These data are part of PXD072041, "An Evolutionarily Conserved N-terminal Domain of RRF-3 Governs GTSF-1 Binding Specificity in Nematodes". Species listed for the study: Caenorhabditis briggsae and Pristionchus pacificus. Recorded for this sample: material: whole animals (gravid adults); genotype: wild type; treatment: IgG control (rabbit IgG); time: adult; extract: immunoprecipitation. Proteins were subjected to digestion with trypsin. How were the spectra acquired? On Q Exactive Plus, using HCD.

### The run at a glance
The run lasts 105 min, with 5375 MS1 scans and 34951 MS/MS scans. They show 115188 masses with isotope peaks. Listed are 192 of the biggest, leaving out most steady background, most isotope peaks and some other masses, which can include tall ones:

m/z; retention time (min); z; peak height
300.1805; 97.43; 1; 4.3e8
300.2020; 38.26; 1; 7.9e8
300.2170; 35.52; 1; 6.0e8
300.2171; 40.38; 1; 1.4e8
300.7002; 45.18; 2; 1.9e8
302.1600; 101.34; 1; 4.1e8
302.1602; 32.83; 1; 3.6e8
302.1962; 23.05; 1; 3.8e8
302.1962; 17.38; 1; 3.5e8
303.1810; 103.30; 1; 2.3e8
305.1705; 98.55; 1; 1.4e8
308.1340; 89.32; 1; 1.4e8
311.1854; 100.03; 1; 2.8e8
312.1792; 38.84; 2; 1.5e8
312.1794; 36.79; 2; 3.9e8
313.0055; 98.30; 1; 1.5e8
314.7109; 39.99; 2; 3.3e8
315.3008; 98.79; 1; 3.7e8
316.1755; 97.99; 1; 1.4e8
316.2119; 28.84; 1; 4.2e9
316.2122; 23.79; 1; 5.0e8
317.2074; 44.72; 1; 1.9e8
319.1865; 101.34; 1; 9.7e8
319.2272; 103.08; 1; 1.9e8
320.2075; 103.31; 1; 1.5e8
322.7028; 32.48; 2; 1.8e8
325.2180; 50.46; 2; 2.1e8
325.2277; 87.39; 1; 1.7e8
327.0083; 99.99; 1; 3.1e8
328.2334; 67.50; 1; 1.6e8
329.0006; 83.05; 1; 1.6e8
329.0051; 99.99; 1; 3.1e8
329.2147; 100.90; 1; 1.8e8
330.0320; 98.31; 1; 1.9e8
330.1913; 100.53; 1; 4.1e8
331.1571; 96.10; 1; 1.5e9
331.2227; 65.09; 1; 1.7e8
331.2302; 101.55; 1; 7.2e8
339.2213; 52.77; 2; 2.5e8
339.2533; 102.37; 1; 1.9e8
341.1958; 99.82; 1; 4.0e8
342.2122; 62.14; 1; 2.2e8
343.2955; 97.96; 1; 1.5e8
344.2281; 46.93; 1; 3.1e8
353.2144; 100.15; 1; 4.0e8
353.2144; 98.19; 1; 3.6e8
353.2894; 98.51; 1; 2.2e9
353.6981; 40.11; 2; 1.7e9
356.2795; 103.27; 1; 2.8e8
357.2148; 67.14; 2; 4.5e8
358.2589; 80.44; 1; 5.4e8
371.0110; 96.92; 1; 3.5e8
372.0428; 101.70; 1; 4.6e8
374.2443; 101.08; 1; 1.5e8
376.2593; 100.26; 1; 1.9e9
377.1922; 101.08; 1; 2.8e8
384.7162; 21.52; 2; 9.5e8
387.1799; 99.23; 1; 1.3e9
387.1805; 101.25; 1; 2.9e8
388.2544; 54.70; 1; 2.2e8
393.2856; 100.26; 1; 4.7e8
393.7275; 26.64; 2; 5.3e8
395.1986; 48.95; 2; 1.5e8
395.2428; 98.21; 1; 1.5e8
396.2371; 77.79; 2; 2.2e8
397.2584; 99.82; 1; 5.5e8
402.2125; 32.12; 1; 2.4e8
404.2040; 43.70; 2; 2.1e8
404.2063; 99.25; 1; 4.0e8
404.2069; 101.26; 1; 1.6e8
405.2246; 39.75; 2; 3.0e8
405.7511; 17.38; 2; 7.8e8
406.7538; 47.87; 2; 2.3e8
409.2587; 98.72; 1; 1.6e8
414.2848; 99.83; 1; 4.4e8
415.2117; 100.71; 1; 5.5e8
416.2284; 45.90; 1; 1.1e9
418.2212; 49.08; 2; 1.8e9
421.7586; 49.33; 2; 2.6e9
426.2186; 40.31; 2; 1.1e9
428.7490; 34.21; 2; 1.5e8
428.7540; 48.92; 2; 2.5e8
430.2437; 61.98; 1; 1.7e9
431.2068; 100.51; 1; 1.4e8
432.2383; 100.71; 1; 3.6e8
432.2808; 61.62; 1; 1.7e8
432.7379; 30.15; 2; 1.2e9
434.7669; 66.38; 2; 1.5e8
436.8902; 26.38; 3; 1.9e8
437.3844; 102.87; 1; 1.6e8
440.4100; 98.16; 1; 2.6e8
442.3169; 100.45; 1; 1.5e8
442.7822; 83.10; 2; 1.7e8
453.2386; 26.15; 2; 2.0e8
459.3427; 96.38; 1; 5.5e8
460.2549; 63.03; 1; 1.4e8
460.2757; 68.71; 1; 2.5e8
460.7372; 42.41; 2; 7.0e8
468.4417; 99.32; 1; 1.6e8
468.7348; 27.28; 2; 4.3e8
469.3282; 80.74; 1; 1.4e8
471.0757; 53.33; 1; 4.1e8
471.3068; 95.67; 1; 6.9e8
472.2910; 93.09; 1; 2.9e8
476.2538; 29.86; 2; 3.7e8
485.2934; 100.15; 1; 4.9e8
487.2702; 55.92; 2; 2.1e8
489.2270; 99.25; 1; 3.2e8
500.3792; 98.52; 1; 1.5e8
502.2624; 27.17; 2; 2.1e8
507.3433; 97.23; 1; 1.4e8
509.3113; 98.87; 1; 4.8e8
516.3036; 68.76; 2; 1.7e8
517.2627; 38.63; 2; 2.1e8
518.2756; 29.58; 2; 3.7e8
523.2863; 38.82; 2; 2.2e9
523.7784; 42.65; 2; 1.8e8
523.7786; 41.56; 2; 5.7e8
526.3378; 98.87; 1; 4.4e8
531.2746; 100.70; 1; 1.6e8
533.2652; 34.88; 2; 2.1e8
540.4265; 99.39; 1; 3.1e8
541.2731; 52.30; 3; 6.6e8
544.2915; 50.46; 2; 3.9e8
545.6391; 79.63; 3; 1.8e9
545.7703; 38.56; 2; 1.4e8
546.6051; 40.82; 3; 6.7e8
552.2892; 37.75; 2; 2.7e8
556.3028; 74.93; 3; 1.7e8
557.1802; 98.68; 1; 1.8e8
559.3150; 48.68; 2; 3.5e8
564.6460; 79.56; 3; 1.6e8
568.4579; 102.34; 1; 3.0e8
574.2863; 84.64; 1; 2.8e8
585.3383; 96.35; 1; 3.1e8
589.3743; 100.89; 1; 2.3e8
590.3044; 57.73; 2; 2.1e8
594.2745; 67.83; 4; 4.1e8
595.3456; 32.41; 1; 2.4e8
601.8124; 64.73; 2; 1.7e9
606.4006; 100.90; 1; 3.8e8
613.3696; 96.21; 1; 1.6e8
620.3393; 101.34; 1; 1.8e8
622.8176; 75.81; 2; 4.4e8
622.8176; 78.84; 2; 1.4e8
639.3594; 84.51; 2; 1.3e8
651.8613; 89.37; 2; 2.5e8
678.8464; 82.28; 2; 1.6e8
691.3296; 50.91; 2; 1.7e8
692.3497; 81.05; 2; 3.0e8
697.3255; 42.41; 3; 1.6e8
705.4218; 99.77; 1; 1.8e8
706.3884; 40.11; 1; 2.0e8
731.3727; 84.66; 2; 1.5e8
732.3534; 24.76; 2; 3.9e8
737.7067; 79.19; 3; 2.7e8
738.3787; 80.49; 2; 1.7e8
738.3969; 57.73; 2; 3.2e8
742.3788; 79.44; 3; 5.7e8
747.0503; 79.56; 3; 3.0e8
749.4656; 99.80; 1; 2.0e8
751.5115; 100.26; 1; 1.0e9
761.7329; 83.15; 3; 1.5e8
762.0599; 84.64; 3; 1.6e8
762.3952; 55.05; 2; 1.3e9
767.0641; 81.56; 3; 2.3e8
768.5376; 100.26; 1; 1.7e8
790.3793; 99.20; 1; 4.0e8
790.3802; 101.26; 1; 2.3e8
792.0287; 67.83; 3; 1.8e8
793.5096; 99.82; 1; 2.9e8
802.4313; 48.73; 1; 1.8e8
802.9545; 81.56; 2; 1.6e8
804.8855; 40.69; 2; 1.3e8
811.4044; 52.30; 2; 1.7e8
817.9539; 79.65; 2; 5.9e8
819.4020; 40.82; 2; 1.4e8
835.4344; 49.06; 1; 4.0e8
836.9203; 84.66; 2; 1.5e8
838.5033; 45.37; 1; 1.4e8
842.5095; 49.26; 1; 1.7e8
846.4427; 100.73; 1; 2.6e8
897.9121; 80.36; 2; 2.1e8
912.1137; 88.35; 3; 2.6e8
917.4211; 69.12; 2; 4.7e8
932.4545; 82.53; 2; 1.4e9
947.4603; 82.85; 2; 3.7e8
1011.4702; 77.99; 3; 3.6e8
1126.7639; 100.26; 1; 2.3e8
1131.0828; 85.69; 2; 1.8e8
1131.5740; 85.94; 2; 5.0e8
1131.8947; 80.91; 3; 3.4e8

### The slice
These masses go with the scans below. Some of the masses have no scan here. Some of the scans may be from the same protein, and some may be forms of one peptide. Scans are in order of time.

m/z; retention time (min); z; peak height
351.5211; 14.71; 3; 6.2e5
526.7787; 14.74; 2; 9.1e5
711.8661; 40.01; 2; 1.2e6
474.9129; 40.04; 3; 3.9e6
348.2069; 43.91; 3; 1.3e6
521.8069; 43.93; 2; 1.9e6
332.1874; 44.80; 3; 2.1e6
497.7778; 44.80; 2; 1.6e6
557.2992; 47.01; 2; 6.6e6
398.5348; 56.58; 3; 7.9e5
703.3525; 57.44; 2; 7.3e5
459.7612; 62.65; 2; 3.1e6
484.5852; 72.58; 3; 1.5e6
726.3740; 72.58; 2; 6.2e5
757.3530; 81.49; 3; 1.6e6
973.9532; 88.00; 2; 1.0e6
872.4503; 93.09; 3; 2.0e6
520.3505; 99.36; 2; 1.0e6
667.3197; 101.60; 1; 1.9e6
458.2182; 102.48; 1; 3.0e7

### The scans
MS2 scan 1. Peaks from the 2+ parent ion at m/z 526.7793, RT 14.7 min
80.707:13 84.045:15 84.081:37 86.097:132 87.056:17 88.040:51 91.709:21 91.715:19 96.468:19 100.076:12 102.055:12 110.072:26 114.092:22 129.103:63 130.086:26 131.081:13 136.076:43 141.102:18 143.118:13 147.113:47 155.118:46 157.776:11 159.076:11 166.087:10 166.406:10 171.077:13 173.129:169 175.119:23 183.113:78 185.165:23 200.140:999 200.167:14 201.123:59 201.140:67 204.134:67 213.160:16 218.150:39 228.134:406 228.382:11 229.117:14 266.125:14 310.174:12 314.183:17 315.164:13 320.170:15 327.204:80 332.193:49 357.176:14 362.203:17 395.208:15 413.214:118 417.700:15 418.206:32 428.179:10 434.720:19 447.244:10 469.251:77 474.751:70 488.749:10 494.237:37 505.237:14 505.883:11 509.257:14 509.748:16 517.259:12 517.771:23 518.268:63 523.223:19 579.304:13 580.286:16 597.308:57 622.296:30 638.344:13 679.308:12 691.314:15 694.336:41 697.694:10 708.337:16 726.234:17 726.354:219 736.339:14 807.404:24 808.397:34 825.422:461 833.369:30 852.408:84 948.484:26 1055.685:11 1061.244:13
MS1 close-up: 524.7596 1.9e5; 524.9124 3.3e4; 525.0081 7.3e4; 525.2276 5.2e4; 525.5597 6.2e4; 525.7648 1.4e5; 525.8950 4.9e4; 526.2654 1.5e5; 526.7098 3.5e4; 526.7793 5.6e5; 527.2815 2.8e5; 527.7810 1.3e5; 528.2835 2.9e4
Labelled peaks: Imm-E-H2O (84.045); Imm-K-NH3 (84.081); Imm-L/I (86.097); a1+ (87.056); Imm-E (102.055); Imm-H (110.072); y1-H2O+ (129.103); y1-NH3+ (130.086); y1+ (147.113); int. IV-CO (185.165); a2+ (200.140); int. VE-CO (201.123); y2+ (204.134); int. IV (213.160); b2+ (228.134); int. VE (229.117); int. QH (266.125); b3-NH3+ (310.174); y3-H2O+ (314.183); y3-NH3+ (315.164); b3+ (327.204); y3+ (332.193); int. VEQ (357.176); y7++ (413.214); y4+ (469.251); int. VEQH (494.237); prec-H2O++ (517.771); prec-NH3++ (518.268); int. EQHQ (523.223); y5-NH3+ (580.286); y5+ (597.308); y6-H2O+ (708.337); y6+ (726.354); y7-H2O+ (807.404); y7-NH3+ (808.397); y7+ (825.422)
Top candidate: NIVEQHQGK, 99%
From: Vha-15 (WBGene00113342, A0A2A6BG49, Pristionchus pacificus)

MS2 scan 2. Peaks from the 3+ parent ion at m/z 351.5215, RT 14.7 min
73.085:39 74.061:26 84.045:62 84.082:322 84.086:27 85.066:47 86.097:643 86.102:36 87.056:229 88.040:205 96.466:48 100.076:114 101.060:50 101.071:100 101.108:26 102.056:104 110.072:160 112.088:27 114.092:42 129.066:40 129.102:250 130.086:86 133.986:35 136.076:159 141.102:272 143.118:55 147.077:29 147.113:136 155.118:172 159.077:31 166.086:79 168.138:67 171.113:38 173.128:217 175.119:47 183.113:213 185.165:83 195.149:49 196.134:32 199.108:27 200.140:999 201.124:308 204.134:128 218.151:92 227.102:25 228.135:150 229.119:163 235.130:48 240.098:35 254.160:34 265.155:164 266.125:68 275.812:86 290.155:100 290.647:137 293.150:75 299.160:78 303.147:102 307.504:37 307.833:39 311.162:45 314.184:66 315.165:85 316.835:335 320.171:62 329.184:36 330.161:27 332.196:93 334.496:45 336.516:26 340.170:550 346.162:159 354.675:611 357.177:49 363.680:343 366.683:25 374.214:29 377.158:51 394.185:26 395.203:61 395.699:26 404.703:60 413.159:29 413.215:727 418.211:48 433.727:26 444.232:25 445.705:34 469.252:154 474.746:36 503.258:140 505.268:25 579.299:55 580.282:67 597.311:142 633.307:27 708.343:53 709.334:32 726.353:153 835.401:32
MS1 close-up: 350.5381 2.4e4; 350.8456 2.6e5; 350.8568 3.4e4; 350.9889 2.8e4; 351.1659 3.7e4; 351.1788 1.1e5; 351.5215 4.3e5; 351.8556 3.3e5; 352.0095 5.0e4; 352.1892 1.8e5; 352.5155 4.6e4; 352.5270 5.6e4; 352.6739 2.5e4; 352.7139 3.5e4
Same neutral mass as scan 1, in a different charge state and at about the same time. The peaks in common include that scan's b2+, y1+, y2+, y3+, y4+, y5+, y6+ and y7++.
Labelled peaks: y1++ (74.061); Imm-E-H2O (84.045); Imm-K-NH3 (84.082); Imm-L/I (86.097); a1+ (87.056); Imm-Q (101.071); Imm-K (101.108); Imm-E (102.056); Imm-H (110.072); y1-H2O+ (129.102); y1-NH3+ (130.086); y1+ (147.113); a2+ (200.140); int. VE-CO (201.124); y2+ (204.134); b2+ (228.135); int. VE (229.119); y4++ (235.130); int. QH (266.125); y7+++ (275.812); y5-NH3++ (290.647); y5++ (299.160); y3-H2O+ (314.184); y3-NH3+ (315.165); y3+ (332.196); y6-H2O++ (354.675); int. VEQ (357.177); y6++ (363.680); int. QHQ (394.185); y7-NH3++ (404.703); y7++ (413.215); y4+ (469.252); y5-NH3+ (580.282); y5+ (597.311); y6-H2O+ (708.343); y6-NH3+ (709.334); y6+ (726.353)
Top candidate: NIVEQHQGK, 99%
From: Vha-15 (WBGene00113342, A0A2A6BG49, Pristionchus pacificus)

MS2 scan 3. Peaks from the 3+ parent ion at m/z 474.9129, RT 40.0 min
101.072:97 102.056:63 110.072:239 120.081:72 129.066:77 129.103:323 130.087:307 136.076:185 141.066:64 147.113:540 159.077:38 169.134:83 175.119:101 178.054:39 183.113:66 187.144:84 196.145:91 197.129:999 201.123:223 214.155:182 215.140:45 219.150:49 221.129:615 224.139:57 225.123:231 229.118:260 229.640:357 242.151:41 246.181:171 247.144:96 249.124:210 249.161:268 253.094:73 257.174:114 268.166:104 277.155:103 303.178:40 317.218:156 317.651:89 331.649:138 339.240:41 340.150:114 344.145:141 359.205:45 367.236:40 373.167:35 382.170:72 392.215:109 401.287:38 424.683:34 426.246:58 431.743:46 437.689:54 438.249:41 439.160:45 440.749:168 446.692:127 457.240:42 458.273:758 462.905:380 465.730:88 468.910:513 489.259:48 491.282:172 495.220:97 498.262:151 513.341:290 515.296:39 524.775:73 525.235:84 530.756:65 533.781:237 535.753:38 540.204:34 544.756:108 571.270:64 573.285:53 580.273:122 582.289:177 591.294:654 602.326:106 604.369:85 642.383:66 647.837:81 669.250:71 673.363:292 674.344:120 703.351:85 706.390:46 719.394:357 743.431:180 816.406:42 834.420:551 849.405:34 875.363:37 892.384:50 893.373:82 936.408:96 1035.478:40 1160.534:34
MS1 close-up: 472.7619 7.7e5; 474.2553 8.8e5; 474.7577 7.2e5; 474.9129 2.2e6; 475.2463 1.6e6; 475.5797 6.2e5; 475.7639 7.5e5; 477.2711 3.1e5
Labelled peaks: a1+ (101.072); Imm-E (102.056); Imm-H (110.072); y1-H2O+ (129.103); y1-NH3+ (130.087); y1+ (147.113); a2+ (214.155); b2-H2O+ (224.139); b2-NH3+ (225.123); b2+ (242.151); y2+ (246.181); y5++ (257.174); int. PVA (268.166); y3+ (317.218); b6-H2O++ (331.649); b3-NH3+ (340.150); int. PVAV (367.236); b7-H2O++ (382.170); y8-H2O++ (431.743); int. DADH (439.160); y8++ (440.749); b8-H2O++ (446.692); prec-H2O+++ (468.910); y9-H2O++ (489.259); b9-H2O++ (495.220); y9++ (498.262); y5+ (513.341); y10-H2O++ (524.775); b5-H2O+ (525.235); y10++ (533.781); b10-H2O++ (544.756); b11-H2O++ (580.273); y11-H2O++ (582.289); y11++ (591.294); y6+ (642.383); y12++ (647.837); y7+ (743.431); b8-H2O+ (892.384); b8-NH3+ (893.373)
Top candidate: QLDADHTEPVAVK, 99%
From: Vha-15 (WBGene00113342, A0A2A6BG49, Pristionchus pacificus)
Further peaks fit a co-eluting peptide: IDDIVSGTK (2+, m/z 474.26): b2+ (229.118); b3+ (344.145); y4+ (392.215); y5+ (491.282); y6+ (604.369); y7+ (719.394); y8+ (834.420)

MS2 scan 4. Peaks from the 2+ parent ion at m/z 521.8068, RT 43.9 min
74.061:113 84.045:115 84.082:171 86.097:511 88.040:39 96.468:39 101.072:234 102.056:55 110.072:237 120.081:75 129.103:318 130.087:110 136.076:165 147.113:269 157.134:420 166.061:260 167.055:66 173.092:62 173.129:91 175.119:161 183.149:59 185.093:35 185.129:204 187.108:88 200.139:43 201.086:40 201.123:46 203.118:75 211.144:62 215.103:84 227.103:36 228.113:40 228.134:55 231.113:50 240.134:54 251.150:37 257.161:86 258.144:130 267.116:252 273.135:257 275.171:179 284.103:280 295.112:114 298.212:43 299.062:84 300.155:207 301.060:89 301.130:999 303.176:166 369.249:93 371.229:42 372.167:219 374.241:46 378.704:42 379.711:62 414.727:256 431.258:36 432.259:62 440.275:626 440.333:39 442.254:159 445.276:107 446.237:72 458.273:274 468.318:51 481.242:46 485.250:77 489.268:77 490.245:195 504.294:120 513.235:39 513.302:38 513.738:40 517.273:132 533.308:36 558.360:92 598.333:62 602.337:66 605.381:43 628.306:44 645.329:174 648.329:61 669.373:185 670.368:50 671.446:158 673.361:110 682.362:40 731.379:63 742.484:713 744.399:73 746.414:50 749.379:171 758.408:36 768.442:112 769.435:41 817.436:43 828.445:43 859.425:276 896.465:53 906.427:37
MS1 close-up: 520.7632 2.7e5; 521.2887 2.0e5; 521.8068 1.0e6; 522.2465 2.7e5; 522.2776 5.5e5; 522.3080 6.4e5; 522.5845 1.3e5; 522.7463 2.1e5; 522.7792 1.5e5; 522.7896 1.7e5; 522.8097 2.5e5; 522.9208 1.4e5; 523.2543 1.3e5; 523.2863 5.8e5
Labelled peaks: Imm-Q-NH3 (84.045); Imm-K-NH3 (84.082); Imm-L/I (86.097); Imm-Q (101.072); Imm-H (110.072); y1-H2O+ (129.103); y1-NH3+ (130.087); Imm-Y (136.076); y1+ (147.113); int. AL-CO (157.134); int. AL (185.129); int. VQ-CO (200.139); int. VQ (228.134); y2-H2O+ (257.161); y2-NH3+ (258.144); a2+ (273.135); y2+ (275.171); int. ALL (298.212); b2+ (301.130); int. ALLA (369.249); b3+ (372.167); y3+ (374.241); y8++ (440.275); y4+ (445.276); b4+ (485.250); y5+ (558.360); b5+ (598.333); b6+ (669.373); y6+ (671.446); y7+ (742.484); b7+ (768.442)
Top candidate: YHALLAVQK, 99%
From: Vha-15 (WBGene00113342, A0A2A6BG49, Pristionchus pacificus)

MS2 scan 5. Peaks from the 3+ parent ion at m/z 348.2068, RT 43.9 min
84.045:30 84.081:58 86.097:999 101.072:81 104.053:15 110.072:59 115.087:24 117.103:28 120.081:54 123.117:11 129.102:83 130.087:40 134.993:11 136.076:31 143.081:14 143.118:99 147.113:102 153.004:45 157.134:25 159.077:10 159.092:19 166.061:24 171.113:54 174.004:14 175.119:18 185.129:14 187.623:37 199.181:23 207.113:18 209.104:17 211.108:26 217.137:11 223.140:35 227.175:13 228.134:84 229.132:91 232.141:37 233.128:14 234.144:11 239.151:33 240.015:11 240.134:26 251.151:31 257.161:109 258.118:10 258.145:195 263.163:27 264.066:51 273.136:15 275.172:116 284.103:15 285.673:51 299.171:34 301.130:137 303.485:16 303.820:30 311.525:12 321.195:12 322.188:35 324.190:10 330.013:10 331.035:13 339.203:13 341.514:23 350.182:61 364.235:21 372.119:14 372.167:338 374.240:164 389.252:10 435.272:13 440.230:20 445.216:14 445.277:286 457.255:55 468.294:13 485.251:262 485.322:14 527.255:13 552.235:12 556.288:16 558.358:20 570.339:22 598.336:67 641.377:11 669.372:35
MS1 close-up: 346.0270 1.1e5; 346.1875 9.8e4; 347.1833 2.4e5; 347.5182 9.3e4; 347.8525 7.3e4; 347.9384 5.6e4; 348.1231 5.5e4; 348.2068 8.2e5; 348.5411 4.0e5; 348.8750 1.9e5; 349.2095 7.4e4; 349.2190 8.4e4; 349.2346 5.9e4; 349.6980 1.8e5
Same neutral mass as scan 4, at another charge and at about the same time. Recurring here: scan 4's b4+, b5+, b6+, y1+, y2+, y3+, y4+ and y5+.
Labelled peaks: Imm-Q-NH3 (84.045); Imm-K-NH3 (84.081); Imm-L/I (86.097); Imm-Q (101.072); Imm-H (110.072); y1-H2O+ (129.102); y1-NH3+ (130.087); Imm-Y (136.076); int. AV-CO (143.118); y1+ (147.113); int. AL-CO (157.134); int. AV (171.113); int. AL (185.129); y3++ (187.623); int. LL-CO (199.181); int. HA (209.104); y4++ (223.140); int. LL (227.175); int. VQ (228.134); y2-H2O+ (257.161); y2-NH3+ (258.145); a2+ (273.136); y2+ (275.172); int. AVQ (299.171); b2+ (301.130); int. HAL (322.188); b3+ (372.167); y3+ (374.240); int. HALL (435.272); y4+ (445.277); a4+ (457.255); b4+ (485.251); y5+ (558.358); a5+ (570.339); b5+ (598.336); a6+ (641.377); b6+ (669.372)
Top candidate: YHALLAVQK, 99%
From: Vha-15 (WBGene00113342, A0A2A6BG49, Pristionchus pacificus)

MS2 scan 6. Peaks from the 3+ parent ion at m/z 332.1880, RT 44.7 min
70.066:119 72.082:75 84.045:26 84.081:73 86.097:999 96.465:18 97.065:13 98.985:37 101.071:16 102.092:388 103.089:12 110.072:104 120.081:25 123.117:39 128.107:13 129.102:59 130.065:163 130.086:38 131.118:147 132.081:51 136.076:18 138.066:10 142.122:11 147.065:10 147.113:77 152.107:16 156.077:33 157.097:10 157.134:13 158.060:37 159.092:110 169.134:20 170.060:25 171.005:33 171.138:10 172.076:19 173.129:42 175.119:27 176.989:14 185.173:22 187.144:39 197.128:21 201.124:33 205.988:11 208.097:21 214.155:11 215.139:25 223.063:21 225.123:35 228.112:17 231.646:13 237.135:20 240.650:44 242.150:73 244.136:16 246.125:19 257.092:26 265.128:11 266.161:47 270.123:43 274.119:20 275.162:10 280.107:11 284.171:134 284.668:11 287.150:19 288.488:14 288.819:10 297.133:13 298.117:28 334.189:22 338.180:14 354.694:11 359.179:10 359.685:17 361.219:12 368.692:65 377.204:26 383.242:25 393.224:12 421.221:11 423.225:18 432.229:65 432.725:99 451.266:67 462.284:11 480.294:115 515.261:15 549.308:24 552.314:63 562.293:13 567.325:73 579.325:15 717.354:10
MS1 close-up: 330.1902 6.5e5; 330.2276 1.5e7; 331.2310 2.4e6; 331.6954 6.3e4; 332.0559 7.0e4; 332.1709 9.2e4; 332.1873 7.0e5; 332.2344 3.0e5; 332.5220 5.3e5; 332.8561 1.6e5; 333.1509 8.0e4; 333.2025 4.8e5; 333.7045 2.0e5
Labelled peaks: Imm-P (70.066); Imm-V (72.082); Imm-Q-NH3 (84.045); Imm-K-NH3 (84.081); Imm-L/I (86.097); Imm-Q (101.071); Imm-H (110.072); y1-H2O+ (129.102); y1-NH3+ (130.086); y1+ (147.113); Imm-W (159.092); int. PV-CO (169.134); int. PV (197.128); a2+ (214.155); b2-NH3+ (225.123); int. VH (237.135); y4++ (240.650); b2+ (242.150); int. WS-CO (246.125); y2-H2O+ (266.161); int. WS (274.119); y5-H2O++ (275.162); y2+ (284.171); int. PVH (334.189); y6-NH3++ (368.692); y6++ (377.204); y3+ (383.242); int. SPVH (421.221); y7-H2O++ (432.229); y7-NH3++ (432.725); y4-H2O+ (462.284); y4+ (480.294); b4+ (515.261); y5-H2O+ (549.308); y5+ (567.325)
Top candidate: LQWSPVHK, 99%
From: Vha-15 (WBGene00113342, A0A2A6BG49, Pristionchus pacificus)

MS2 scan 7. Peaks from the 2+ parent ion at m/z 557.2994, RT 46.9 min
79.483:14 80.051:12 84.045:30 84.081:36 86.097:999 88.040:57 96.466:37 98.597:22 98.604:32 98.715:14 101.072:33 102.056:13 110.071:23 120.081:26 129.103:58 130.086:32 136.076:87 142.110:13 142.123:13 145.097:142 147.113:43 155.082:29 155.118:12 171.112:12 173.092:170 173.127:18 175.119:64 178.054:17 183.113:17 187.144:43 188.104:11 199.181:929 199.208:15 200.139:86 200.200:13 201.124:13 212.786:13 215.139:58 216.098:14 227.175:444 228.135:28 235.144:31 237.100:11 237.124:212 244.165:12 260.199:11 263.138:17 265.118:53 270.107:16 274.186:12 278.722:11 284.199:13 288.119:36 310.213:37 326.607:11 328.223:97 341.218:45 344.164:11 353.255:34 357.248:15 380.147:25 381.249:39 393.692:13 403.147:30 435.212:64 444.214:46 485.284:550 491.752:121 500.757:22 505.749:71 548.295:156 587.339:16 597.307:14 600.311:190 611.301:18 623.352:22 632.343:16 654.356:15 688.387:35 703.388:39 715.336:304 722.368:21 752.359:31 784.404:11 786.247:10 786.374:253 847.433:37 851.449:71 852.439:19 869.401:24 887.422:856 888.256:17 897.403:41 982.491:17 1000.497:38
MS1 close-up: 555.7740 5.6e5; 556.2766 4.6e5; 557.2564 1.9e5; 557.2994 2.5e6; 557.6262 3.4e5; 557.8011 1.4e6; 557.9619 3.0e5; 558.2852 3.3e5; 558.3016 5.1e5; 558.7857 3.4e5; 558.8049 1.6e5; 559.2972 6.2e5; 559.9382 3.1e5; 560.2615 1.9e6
Labelled peaks: Imm-L/I (86.097); Imm-D (88.040); int. TA-CO (145.097); int. TA-H2O (155.082); int. TA (173.092); y1+ (175.119); int. LT-CO (187.144); a2+ (199.181); int. LT (215.139); b2+ (227.175); int. TAD-H2O (270.107); y2+ (274.186); int. TAD (288.119); b3-H2O+ (310.213); b3+ (328.223); b4-H2O+ (381.249); y7++ (393.692); int. TADD (403.147); y8-H2O++ (435.212); y8++ (444.214); y4+ (485.284); y9-H2O++ (491.752); y9++ (500.757); prec-H2O++ (548.295); y5+ (600.311); b6-H2O+ (611.301); y6+ (715.336); y7+ (786.374); y8+ (887.422); y9-H2O+ (982.491); y9+ (1000.497)
Top candidate: LLTADDPNVR, 99%
From: Vha-15 (WBGene00113342, A0A2A6BG49, Pristionchus pacificus)

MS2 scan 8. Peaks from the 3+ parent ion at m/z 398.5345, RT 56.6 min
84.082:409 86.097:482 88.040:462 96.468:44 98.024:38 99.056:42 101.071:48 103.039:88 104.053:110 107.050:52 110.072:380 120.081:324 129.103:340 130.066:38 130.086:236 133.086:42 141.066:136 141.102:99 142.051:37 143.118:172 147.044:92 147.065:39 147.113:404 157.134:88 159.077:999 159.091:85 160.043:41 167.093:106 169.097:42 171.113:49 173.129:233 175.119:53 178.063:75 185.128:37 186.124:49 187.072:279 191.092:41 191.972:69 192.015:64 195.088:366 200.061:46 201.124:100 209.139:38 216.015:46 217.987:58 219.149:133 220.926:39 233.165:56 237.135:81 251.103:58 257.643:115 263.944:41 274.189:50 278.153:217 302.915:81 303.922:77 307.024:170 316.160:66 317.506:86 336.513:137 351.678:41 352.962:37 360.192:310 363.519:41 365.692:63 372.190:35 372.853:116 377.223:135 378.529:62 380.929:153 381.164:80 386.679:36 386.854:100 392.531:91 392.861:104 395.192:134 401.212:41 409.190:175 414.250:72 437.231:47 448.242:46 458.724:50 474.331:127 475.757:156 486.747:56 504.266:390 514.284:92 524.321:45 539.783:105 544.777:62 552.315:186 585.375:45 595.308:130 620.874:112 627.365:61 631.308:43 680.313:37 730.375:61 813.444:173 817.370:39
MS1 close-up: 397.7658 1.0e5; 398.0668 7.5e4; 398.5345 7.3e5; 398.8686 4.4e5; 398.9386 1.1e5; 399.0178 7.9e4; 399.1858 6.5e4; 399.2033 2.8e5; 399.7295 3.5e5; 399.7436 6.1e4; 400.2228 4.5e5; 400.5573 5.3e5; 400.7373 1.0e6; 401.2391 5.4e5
Labelled peaks: Imm-K-NH3 (84.082); Imm-L/I (86.097); a1+ (88.040); Imm-M (104.053); Imm-H (110.072); y1-H2O+ (129.103); y1-NH3+ (130.086); y1+ (147.113); a2+ (159.077); Imm-W (159.091); int. GH-CO (167.093); b2+ (187.072); int. GH (195.088); int. HV-CO (209.139); int. HV (237.135); y4++ (257.643); y2+ (278.153); y7+++ (317.506); y8+++ (336.513); y3-NH3+ (360.192); y3+ (377.223); int. GHW (381.164); prec-H2O+++ (392.531); prec-NH3+++ (392.861); b7++ (409.190); int. HWL (437.231); b8++ (458.724); y7++ (475.757); y8++ (504.266); y4+ (514.284); y9++ (539.783); y5+ (627.365); b6+ (680.313); y6+ (813.444); b7+ (817.370)
Top candidate: DAGHWLHVMK, 99%
From: NADH dehydrogenase [ubiquinone] 1 alpha subcomplex subunit 10, mitochondrial (WBGene00305188, A0A8R1Z3P3, Pristionchus pacificus)

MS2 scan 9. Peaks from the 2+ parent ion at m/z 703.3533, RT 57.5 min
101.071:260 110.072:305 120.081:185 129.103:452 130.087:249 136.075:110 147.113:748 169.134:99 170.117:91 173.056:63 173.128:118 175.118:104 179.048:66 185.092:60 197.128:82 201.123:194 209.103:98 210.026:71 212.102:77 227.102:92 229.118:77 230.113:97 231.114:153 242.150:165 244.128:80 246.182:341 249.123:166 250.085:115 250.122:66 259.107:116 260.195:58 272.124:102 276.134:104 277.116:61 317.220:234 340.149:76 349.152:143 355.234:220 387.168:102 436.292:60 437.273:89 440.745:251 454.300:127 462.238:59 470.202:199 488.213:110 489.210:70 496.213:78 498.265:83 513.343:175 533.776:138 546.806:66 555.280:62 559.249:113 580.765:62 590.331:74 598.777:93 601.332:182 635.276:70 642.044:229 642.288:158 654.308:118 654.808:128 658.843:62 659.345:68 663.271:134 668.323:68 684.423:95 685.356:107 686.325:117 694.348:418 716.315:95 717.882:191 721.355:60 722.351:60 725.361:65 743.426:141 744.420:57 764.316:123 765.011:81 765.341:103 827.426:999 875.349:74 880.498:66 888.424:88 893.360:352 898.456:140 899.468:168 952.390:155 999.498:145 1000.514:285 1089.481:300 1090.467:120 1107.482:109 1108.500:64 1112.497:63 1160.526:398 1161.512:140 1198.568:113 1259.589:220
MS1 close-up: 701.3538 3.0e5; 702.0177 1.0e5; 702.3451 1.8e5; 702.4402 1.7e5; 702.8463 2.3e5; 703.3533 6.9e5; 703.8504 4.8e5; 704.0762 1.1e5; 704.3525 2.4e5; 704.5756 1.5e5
Compared with scan 3, the neutral mass is about 17.02 Da lighter. Shared peaks include scan 3's y1+, y2+, y3+, y5+, y7+, y8++, y9++ and y10++.
Labelled peaks: Imm-Q (101.071); Imm-H (110.072); y1-H2O+ (129.103); y1-NH3+ (130.087); y1+ (147.113); a2+ (197.128); y2+ (246.182); y3+ (317.220); b3+ (340.149); y8++ (440.745); y9++ (498.265); y5+ (513.343); y10++ (533.776); b11++ (580.765); a6+ (635.276); b6+ (663.271); prec-H2O++ (694.348); y7+ (743.426); b7+ (764.316); b8-H2O+ (875.349); y8+ (880.498); b8+ (893.360); b10+ (1089.481); b11+ (1160.526); b12+ (1259.589)
Top candidate: (-17.03)-QLDADHTEPVAVK, 99%
From: Vha-15 (WBGene00113342, A0A2A6BG49, Pristionchus pacificus)

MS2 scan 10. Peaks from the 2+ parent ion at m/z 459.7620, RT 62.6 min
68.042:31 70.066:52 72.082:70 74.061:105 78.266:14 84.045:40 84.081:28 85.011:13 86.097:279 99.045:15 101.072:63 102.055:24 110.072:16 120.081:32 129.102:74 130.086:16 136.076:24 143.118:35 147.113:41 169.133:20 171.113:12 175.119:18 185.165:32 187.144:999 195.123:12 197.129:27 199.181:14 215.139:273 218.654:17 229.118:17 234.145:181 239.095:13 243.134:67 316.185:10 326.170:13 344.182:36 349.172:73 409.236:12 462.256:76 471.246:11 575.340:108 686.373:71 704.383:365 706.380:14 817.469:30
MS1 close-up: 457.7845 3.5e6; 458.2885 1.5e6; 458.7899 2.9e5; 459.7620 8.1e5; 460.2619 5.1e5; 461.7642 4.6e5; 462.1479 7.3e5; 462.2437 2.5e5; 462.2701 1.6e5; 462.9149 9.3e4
Labelled peaks: a1+ (74.061); Imm-E-H2O (84.045); Imm-K-NH3 (84.081); Imm-L/I (86.097); Imm-E (102.055); y1-H2O+ (129.102); y1-NH3+ (130.086); y1+ (147.113); a2+ (187.144); b2-H2O+ (197.129); b2+ (215.139); int. LD (229.118); y2+ (234.145); int. LE (243.134); a3+ (316.185); b3-H2O+ (326.170); b3+ (344.182); y3+ (349.172); y7++ (409.236); y4+ (462.256); int. ELLD (471.246); y5+ (575.340); y6-H2O+ (686.373); y6+ (704.383); y7+ (817.469)
Top candidate: TLELLDSK, 99%
From: Vha-15 (WBGene00113342, A0A2A6BG49, Pristionchus pacificus)

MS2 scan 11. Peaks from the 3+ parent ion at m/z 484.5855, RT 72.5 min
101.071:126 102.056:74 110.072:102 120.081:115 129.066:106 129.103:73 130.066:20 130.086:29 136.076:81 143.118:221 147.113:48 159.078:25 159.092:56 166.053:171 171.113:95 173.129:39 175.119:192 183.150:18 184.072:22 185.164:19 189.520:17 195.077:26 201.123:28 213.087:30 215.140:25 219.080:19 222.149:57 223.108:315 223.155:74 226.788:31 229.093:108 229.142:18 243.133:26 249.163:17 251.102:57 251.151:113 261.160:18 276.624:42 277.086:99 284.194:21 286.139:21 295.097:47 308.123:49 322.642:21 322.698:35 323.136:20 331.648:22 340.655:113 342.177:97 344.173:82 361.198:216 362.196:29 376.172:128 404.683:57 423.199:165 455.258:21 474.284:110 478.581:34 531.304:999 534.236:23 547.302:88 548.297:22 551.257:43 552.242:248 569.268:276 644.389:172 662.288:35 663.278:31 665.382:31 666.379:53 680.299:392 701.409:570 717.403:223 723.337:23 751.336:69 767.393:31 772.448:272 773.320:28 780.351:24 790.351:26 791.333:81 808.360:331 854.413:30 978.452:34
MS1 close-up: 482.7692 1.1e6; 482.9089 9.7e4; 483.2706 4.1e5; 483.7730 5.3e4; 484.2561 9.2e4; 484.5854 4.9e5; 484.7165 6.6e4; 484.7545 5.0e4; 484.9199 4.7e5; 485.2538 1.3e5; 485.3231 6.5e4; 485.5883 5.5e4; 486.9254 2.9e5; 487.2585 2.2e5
Labelled peaks: Imm-Q (101.071); Imm-E (102.056); Imm-H (110.072); int. AG (129.066); int. LG-CO (143.118); Imm-W (159.092); int. LG (171.113); y1+ (175.119); a2+ (223.155); b2+ (251.151); b5++ (276.624); int. LGD (286.139); y5++ (322.698); b6-H2O++ (331.648); b6++ (340.655); y2-NH3+ (344.173); y2+ (361.198); b7++ (376.172); b8++ (404.683); b4+ (423.199); y3+ (474.284); prec-H2O+++ (478.581); y4+ (531.304); b5-H2O+ (534.236); b5+ (552.242); y5+ (644.389); b6-H2O+ (662.288); b6-NH3+ (663.278); b6+ (680.299); y6+ (701.409); b7+ (751.336); y7+ (772.448); b8-H2O+ (790.351); b8-NH3+ (791.333); b8+ (808.360)
Top candidate: HLGDEQAGLGIWR, 99%
From: NADH dehydrogenase [ubiquinone] 1 alpha subcomplex subunit 10, mitochondrial (WBGene00305188, A0A8R1Z3P3, Pristionchus pacificus)

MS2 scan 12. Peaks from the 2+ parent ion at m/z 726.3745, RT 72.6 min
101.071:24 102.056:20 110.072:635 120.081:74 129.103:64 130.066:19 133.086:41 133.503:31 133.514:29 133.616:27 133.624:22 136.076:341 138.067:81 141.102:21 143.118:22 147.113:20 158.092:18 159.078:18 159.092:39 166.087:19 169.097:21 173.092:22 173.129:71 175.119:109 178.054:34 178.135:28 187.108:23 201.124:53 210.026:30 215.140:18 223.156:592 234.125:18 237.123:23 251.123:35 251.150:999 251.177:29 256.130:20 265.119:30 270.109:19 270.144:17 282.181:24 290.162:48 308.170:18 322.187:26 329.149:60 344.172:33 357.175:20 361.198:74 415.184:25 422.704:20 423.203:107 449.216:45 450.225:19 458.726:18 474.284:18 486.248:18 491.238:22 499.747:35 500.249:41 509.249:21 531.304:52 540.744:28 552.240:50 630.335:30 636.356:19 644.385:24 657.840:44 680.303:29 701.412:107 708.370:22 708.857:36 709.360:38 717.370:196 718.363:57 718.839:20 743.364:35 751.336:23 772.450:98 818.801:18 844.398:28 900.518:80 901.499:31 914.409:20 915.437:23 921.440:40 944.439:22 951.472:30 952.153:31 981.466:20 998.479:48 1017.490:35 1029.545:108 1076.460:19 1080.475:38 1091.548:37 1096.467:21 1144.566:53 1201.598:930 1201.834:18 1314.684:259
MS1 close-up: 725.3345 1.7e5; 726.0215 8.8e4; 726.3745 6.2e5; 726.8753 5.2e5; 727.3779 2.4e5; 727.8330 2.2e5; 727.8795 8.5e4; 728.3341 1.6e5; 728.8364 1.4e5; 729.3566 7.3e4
Same neutral mass as scan 11, in a different charge state and at about the same time. Shared peaks include that scan's b7+, y1+, y2+, y3+, y4+, y5+, y6+ and y7+.
Labelled peaks: Imm-Q (101.071); Imm-E (102.056); Imm-H (110.072); y1-NH3+ (158.092); Imm-W (159.092); y1+ (175.119); a2+ (223.156); b2+ (251.150); b3-H2O+ (290.162); b3+ (308.170); y2-NH3+ (344.172); y2+ (361.198); int. LGDE (415.184); b4+ (423.203); y3+ (474.284); y4+ (531.304); b5+ (552.240); y5+ (644.385); y12++ (657.840); b6+ (680.303); y6+ (701.412); prec-H2O++ (717.370); b7+ (751.336); y7+ (772.450); y8+ (900.518); b9+ (921.440); y9+ (1029.545); b11+ (1091.548); y10+ (1144.566); y11+ (1201.598); y12+ (1314.684)
Top candidate: HLGDEQAGLGIWR, 99%
From: NADH dehydrogenase [ubiquinone] 1 alpha subcomplex subunit 10, mitochondrial (WBGene00305188, A0A8R1Z3P3, Pristionchus pacificus)

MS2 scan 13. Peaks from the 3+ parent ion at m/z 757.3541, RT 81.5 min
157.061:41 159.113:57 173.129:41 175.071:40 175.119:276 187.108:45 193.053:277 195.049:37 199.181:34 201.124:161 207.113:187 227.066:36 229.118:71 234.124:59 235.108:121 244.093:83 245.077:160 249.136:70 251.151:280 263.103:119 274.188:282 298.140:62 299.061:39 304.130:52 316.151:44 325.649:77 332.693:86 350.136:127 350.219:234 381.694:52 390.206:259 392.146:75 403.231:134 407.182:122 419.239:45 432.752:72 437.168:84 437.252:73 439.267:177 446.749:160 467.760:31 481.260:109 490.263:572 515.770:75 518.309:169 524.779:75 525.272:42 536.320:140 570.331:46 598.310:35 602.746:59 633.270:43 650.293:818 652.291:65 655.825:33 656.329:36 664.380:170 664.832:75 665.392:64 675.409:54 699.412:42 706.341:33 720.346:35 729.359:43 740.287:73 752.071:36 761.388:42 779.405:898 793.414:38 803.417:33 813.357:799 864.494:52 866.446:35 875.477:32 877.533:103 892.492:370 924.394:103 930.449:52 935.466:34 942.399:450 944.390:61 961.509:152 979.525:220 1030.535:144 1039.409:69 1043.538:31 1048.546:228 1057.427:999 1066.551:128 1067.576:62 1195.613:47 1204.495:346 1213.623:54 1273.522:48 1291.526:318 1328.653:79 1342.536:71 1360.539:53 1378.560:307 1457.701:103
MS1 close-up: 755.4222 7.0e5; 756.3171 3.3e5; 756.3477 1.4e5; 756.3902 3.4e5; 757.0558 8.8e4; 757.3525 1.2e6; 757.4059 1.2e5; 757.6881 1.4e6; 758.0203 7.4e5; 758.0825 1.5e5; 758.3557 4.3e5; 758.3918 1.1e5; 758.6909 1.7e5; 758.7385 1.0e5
Labelled peaks: int. SS-H2O (157.061); int. VS-CO (159.113); int. LS-CO (173.129); int. SS (175.071); y1+ (175.119); int. VS (187.108); int. LS (201.124); int. SF-CO (207.113); int. DE-H2O (227.066); int. DL (229.118); int. SF (235.108); int. QD (244.093); int. DE (245.077); b2+ (251.151); int. FD (263.103); y2+ (274.188); int. DLS-H2O (298.140); int. DLS (316.151); y5++ (325.649); b6++ (332.693); int. SFD (350.136); b3+ (350.219); b7-NH3++ (381.694); b7++ (390.206); int. FDE (392.146); y3+ (403.231); y6++ (407.182); b4-H2O+ (419.239); int. SSFD (437.168); b4+ (437.252); b8++ (446.749); b9-H2O++ (481.260); y4+ (490.263); b5-H2O+ (518.309); b10-H2O++ (524.779); b10-NH3++ (525.272); b5+ (536.320); b11-H2O++ (598.310); y9++ (602.746); y5-NH3+ (633.270); y5+ (650.293); b12-H2O++ (655.825); b12-H2O++ 13C (656.329); b6+ (664.380); b12++ (664.832); b13-H2O++ (720.346); b7-H2O+ (761.388); b7+ (779.405); y6+ (813.357); a8+ (864.494); b8+ (892.492); y7-H2O+ (924.394); y7+ (942.399); b9-H2O+ (961.509); b9+ (979.525); y8-H2O+ (1039.409); b10-H2O+ (1048.546); y8+ (1057.427); b10+ (1066.551); b11-H2O+ (1195.613); y9+ (1204.495); b11+ (1213.623); y10-H2O+ (1273.522); y10+ (1291.526); b12+ (1328.653); y11-H2O+ (1360.539); y11+ (1378.560); b13+ (1457.701)
Top candidate: LHVSVQDLSSFDEYC(+57.02)SEVR, 99%
From: Vha-15 (WBGene00113342, A0A2A6BG49, Pristionchus pacificus)

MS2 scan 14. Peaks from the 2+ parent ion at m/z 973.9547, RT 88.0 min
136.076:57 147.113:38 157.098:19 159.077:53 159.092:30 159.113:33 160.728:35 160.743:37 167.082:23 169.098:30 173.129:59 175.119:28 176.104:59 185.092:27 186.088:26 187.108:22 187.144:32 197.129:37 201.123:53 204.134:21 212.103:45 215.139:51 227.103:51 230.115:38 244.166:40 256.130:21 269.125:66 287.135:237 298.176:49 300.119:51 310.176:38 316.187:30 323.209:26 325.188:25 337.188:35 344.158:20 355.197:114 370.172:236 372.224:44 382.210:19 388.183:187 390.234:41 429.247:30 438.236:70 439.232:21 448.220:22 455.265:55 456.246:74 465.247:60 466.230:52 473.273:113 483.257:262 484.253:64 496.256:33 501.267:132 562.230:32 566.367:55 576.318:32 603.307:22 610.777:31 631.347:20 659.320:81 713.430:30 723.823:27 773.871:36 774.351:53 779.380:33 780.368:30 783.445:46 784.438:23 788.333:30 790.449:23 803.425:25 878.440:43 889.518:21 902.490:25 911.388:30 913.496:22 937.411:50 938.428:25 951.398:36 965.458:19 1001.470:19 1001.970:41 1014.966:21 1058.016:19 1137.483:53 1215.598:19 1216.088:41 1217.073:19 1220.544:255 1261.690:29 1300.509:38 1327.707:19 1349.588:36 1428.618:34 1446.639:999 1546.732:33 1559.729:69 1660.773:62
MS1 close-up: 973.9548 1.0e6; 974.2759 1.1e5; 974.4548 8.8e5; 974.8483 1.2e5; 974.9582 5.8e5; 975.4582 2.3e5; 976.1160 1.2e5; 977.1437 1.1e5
Labelled peaks: Imm-Y (136.076); y1+ (147.113); b2+ (159.077); Imm-W (159.092); int. GQ (186.088); int. TL-CO (187.144); int. TL-H2O (197.129); int. QT-H2O (212.103); int. TL (215.139); int. PE (227.103); int. QT (230.115); b3-H2O+ (269.125); b3+ (287.135); y2+ (310.176); b4-H2O+ (370.172); b4+ (388.183); a5+ (473.273); b5-H2O+ (483.257); y3+ (496.256); b5+ (501.267); int. PWYD (562.230); y8++ (610.777); y4+ (659.320); y10++ (723.823); y5+ (774.351); y11++ (780.368); y6+ (937.411); y8+ (1220.544); y9+ (1349.588); y10-H2O+ (1428.618); y10+ (1446.639); y11+ (1559.729); y12+ (1660.773)
Top candidate: TGQTLPEPWYDYWYK, 99%
From: NADH dehydrogenase [ubiquinone] 1 alpha subcomplex subunit 10, mitochondrial (WBGene00305188, A0A8R1Z3P3, Pristionchus pacificus)

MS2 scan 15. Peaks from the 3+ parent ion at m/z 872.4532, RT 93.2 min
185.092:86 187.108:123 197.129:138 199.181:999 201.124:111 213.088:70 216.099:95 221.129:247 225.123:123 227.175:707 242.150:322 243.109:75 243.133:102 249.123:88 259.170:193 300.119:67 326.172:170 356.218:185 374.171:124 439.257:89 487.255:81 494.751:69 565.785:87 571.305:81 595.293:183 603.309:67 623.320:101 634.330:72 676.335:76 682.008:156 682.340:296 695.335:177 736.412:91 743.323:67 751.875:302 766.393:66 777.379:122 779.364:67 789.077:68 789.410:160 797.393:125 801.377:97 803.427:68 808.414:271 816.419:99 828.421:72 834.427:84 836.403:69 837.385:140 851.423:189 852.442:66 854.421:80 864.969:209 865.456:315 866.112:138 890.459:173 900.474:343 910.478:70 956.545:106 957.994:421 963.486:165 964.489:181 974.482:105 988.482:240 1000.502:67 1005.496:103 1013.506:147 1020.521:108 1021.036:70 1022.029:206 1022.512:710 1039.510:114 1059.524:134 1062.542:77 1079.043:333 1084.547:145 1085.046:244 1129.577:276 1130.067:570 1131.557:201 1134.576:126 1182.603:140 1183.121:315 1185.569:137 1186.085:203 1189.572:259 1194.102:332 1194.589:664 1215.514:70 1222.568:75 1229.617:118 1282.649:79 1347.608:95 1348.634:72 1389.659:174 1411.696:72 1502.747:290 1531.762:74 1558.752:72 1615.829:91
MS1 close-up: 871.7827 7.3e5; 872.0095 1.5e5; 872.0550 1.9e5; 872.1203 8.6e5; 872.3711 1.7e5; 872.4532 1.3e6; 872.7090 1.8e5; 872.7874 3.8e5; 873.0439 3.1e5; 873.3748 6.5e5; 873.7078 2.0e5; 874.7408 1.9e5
Labelled peaks: a2+ (199.181); int. TN (216.099); int. LE-H2O (225.123); b2+ (227.175); int. VAA (242.150); int. NQ (243.109); int. LE (243.133); b3+ (356.218); b4-H2O+ (439.257); y8++ (494.751); y10++ (565.785); b5+ (571.305); y5+ (623.320); b6-NH3+ (682.340); y12++ (695.335); y6+ (736.412); y13++ (751.875); y14++ (808.414); y7+ (851.423); y15++ (864.969); prec-NH3+++ (866.112); y16++ (900.474); y17++ (957.994); y8+ (988.482); y18-NH3++ (1013.506); y18++ (1022.029); y9+ (1059.524); y19++ (1079.043); y20++ (1129.577); y21-NH3++ (1185.569); y21++ (1194.102); y11+ (1229.617); y12+ (1389.659); y13+ (1502.747); y14+ (1615.829)
Top candidate: LLETNQDALILC(+57.02)VAAHDIGEYVR with an M+2 precursor, 99%
From: Vha-15 (WBGene00113342, A0A2A6BG49, Pristionchus pacificus)

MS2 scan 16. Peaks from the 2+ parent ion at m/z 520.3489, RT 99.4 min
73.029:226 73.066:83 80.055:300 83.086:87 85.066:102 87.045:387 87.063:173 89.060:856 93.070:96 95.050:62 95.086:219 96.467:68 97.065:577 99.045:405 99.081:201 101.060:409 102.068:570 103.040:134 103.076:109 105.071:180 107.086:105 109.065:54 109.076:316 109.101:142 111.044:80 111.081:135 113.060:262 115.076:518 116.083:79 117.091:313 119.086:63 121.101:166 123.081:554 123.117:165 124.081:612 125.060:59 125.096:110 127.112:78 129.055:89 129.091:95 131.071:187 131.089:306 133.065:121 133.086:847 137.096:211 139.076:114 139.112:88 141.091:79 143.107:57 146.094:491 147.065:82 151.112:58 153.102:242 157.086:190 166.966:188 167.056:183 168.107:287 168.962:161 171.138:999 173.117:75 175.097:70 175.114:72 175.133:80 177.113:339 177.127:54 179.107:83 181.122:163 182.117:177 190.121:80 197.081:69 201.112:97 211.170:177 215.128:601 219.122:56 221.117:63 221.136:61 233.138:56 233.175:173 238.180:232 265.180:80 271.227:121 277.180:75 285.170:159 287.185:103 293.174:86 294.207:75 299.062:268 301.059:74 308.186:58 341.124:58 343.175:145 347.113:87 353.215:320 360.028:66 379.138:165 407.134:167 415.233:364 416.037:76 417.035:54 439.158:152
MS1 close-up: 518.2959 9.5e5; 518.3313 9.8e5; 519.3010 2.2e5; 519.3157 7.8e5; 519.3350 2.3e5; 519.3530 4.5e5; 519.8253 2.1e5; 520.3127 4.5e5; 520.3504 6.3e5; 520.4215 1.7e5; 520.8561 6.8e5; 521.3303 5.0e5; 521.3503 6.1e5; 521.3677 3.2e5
Labelled peaks: no assignments
Top candidate: unknown

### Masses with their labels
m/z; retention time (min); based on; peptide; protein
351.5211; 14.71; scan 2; NIVEQHQGK; Vha-15 (A0A2A6BG49)
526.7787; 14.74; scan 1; NIVEQHQGK; Vha-15 (A0A2A6BG49)
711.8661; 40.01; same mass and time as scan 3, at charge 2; QLDADHTEPVAVK; Vha-15 (A0A2A6BG49)
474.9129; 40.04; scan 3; QLDADHTEPVAVK; Vha-15 (A0A2A6BG49)
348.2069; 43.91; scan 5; YHALLAVQK; Vha-15 (A0A2A6BG49)
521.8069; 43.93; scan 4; YHALLAVQK; Vha-15 (A0A2A6BG49)
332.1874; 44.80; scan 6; LQWSPVHK; Vha-15 (A0A2A6BG49)
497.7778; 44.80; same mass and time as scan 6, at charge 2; LQWSPVHK; Vha-15 (A0A2A6BG49)
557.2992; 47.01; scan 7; LLTADDPNVR; Vha-15 (A0A2A6BG49)
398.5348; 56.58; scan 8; DAGHWLHVMK; NADH dehydrogenase [ubiquinone] 1 alpha subcomplex subunit 10, mitochondrial (A0A8R1Z3P3)
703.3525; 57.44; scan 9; (-17.03)-QLDADHTEPVAVK; Vha-15 (A0A2A6BG49)
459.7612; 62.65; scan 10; TLELLDSK; Vha-15 (A0A2A6BG49)
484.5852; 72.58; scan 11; HLGDEQAGLGIWR; NADH dehydrogenase [ubiquinone] 1 alpha subcomplex subunit 10, mitochondrial (A0A8R1Z3P3)
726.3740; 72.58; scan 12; HLGDEQAGLGIWR; NADH dehydrogenase [ubiquinone] 1 alpha subcomplex subunit 10, mitochondrial (A0A8R1Z3P3)
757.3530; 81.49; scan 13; LHVSVQDLSSFDEYC(+57.02)SEVR; Vha-15 (A0A2A6BG49)
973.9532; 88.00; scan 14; TGQTLPEPWYDYWYK; NADH dehydrogenase [ubiquinone] 1 alpha subcomplex subunit 10, mitochondrial (A0A8R1Z3P3)
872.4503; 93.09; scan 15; LLETNQDALILC(+57.02)VAAHDIGEYVR with an M+2 precursor; Vha-15 (A0A2A6BG49)
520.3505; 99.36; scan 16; no label; -
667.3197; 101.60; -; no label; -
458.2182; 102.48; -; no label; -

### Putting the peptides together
- Scans 1, 2, 3, 4, 5, 6, 7, 9, 10, 13 and 15: 8 peptides of Vha-15 (WBGene00113342, A0A2A6BG49, Pristionchus pacificus). These scans cover residues 18-25, 43-61, 65-72, 98-120, 127-135, 141-159 and 171-183 of its 183 residues.
- Scans 8, 11, 12 and 14: 3 peptides of NADH dehydrogenase [ubiquinone] 1 alpha subcomplex subunit 10, mitochondrial (WBGene00305188, A0A8R1Z3P3, Pristionchus pacificus). These scans cover residues 355-364 and 379-406 of its 436 residues.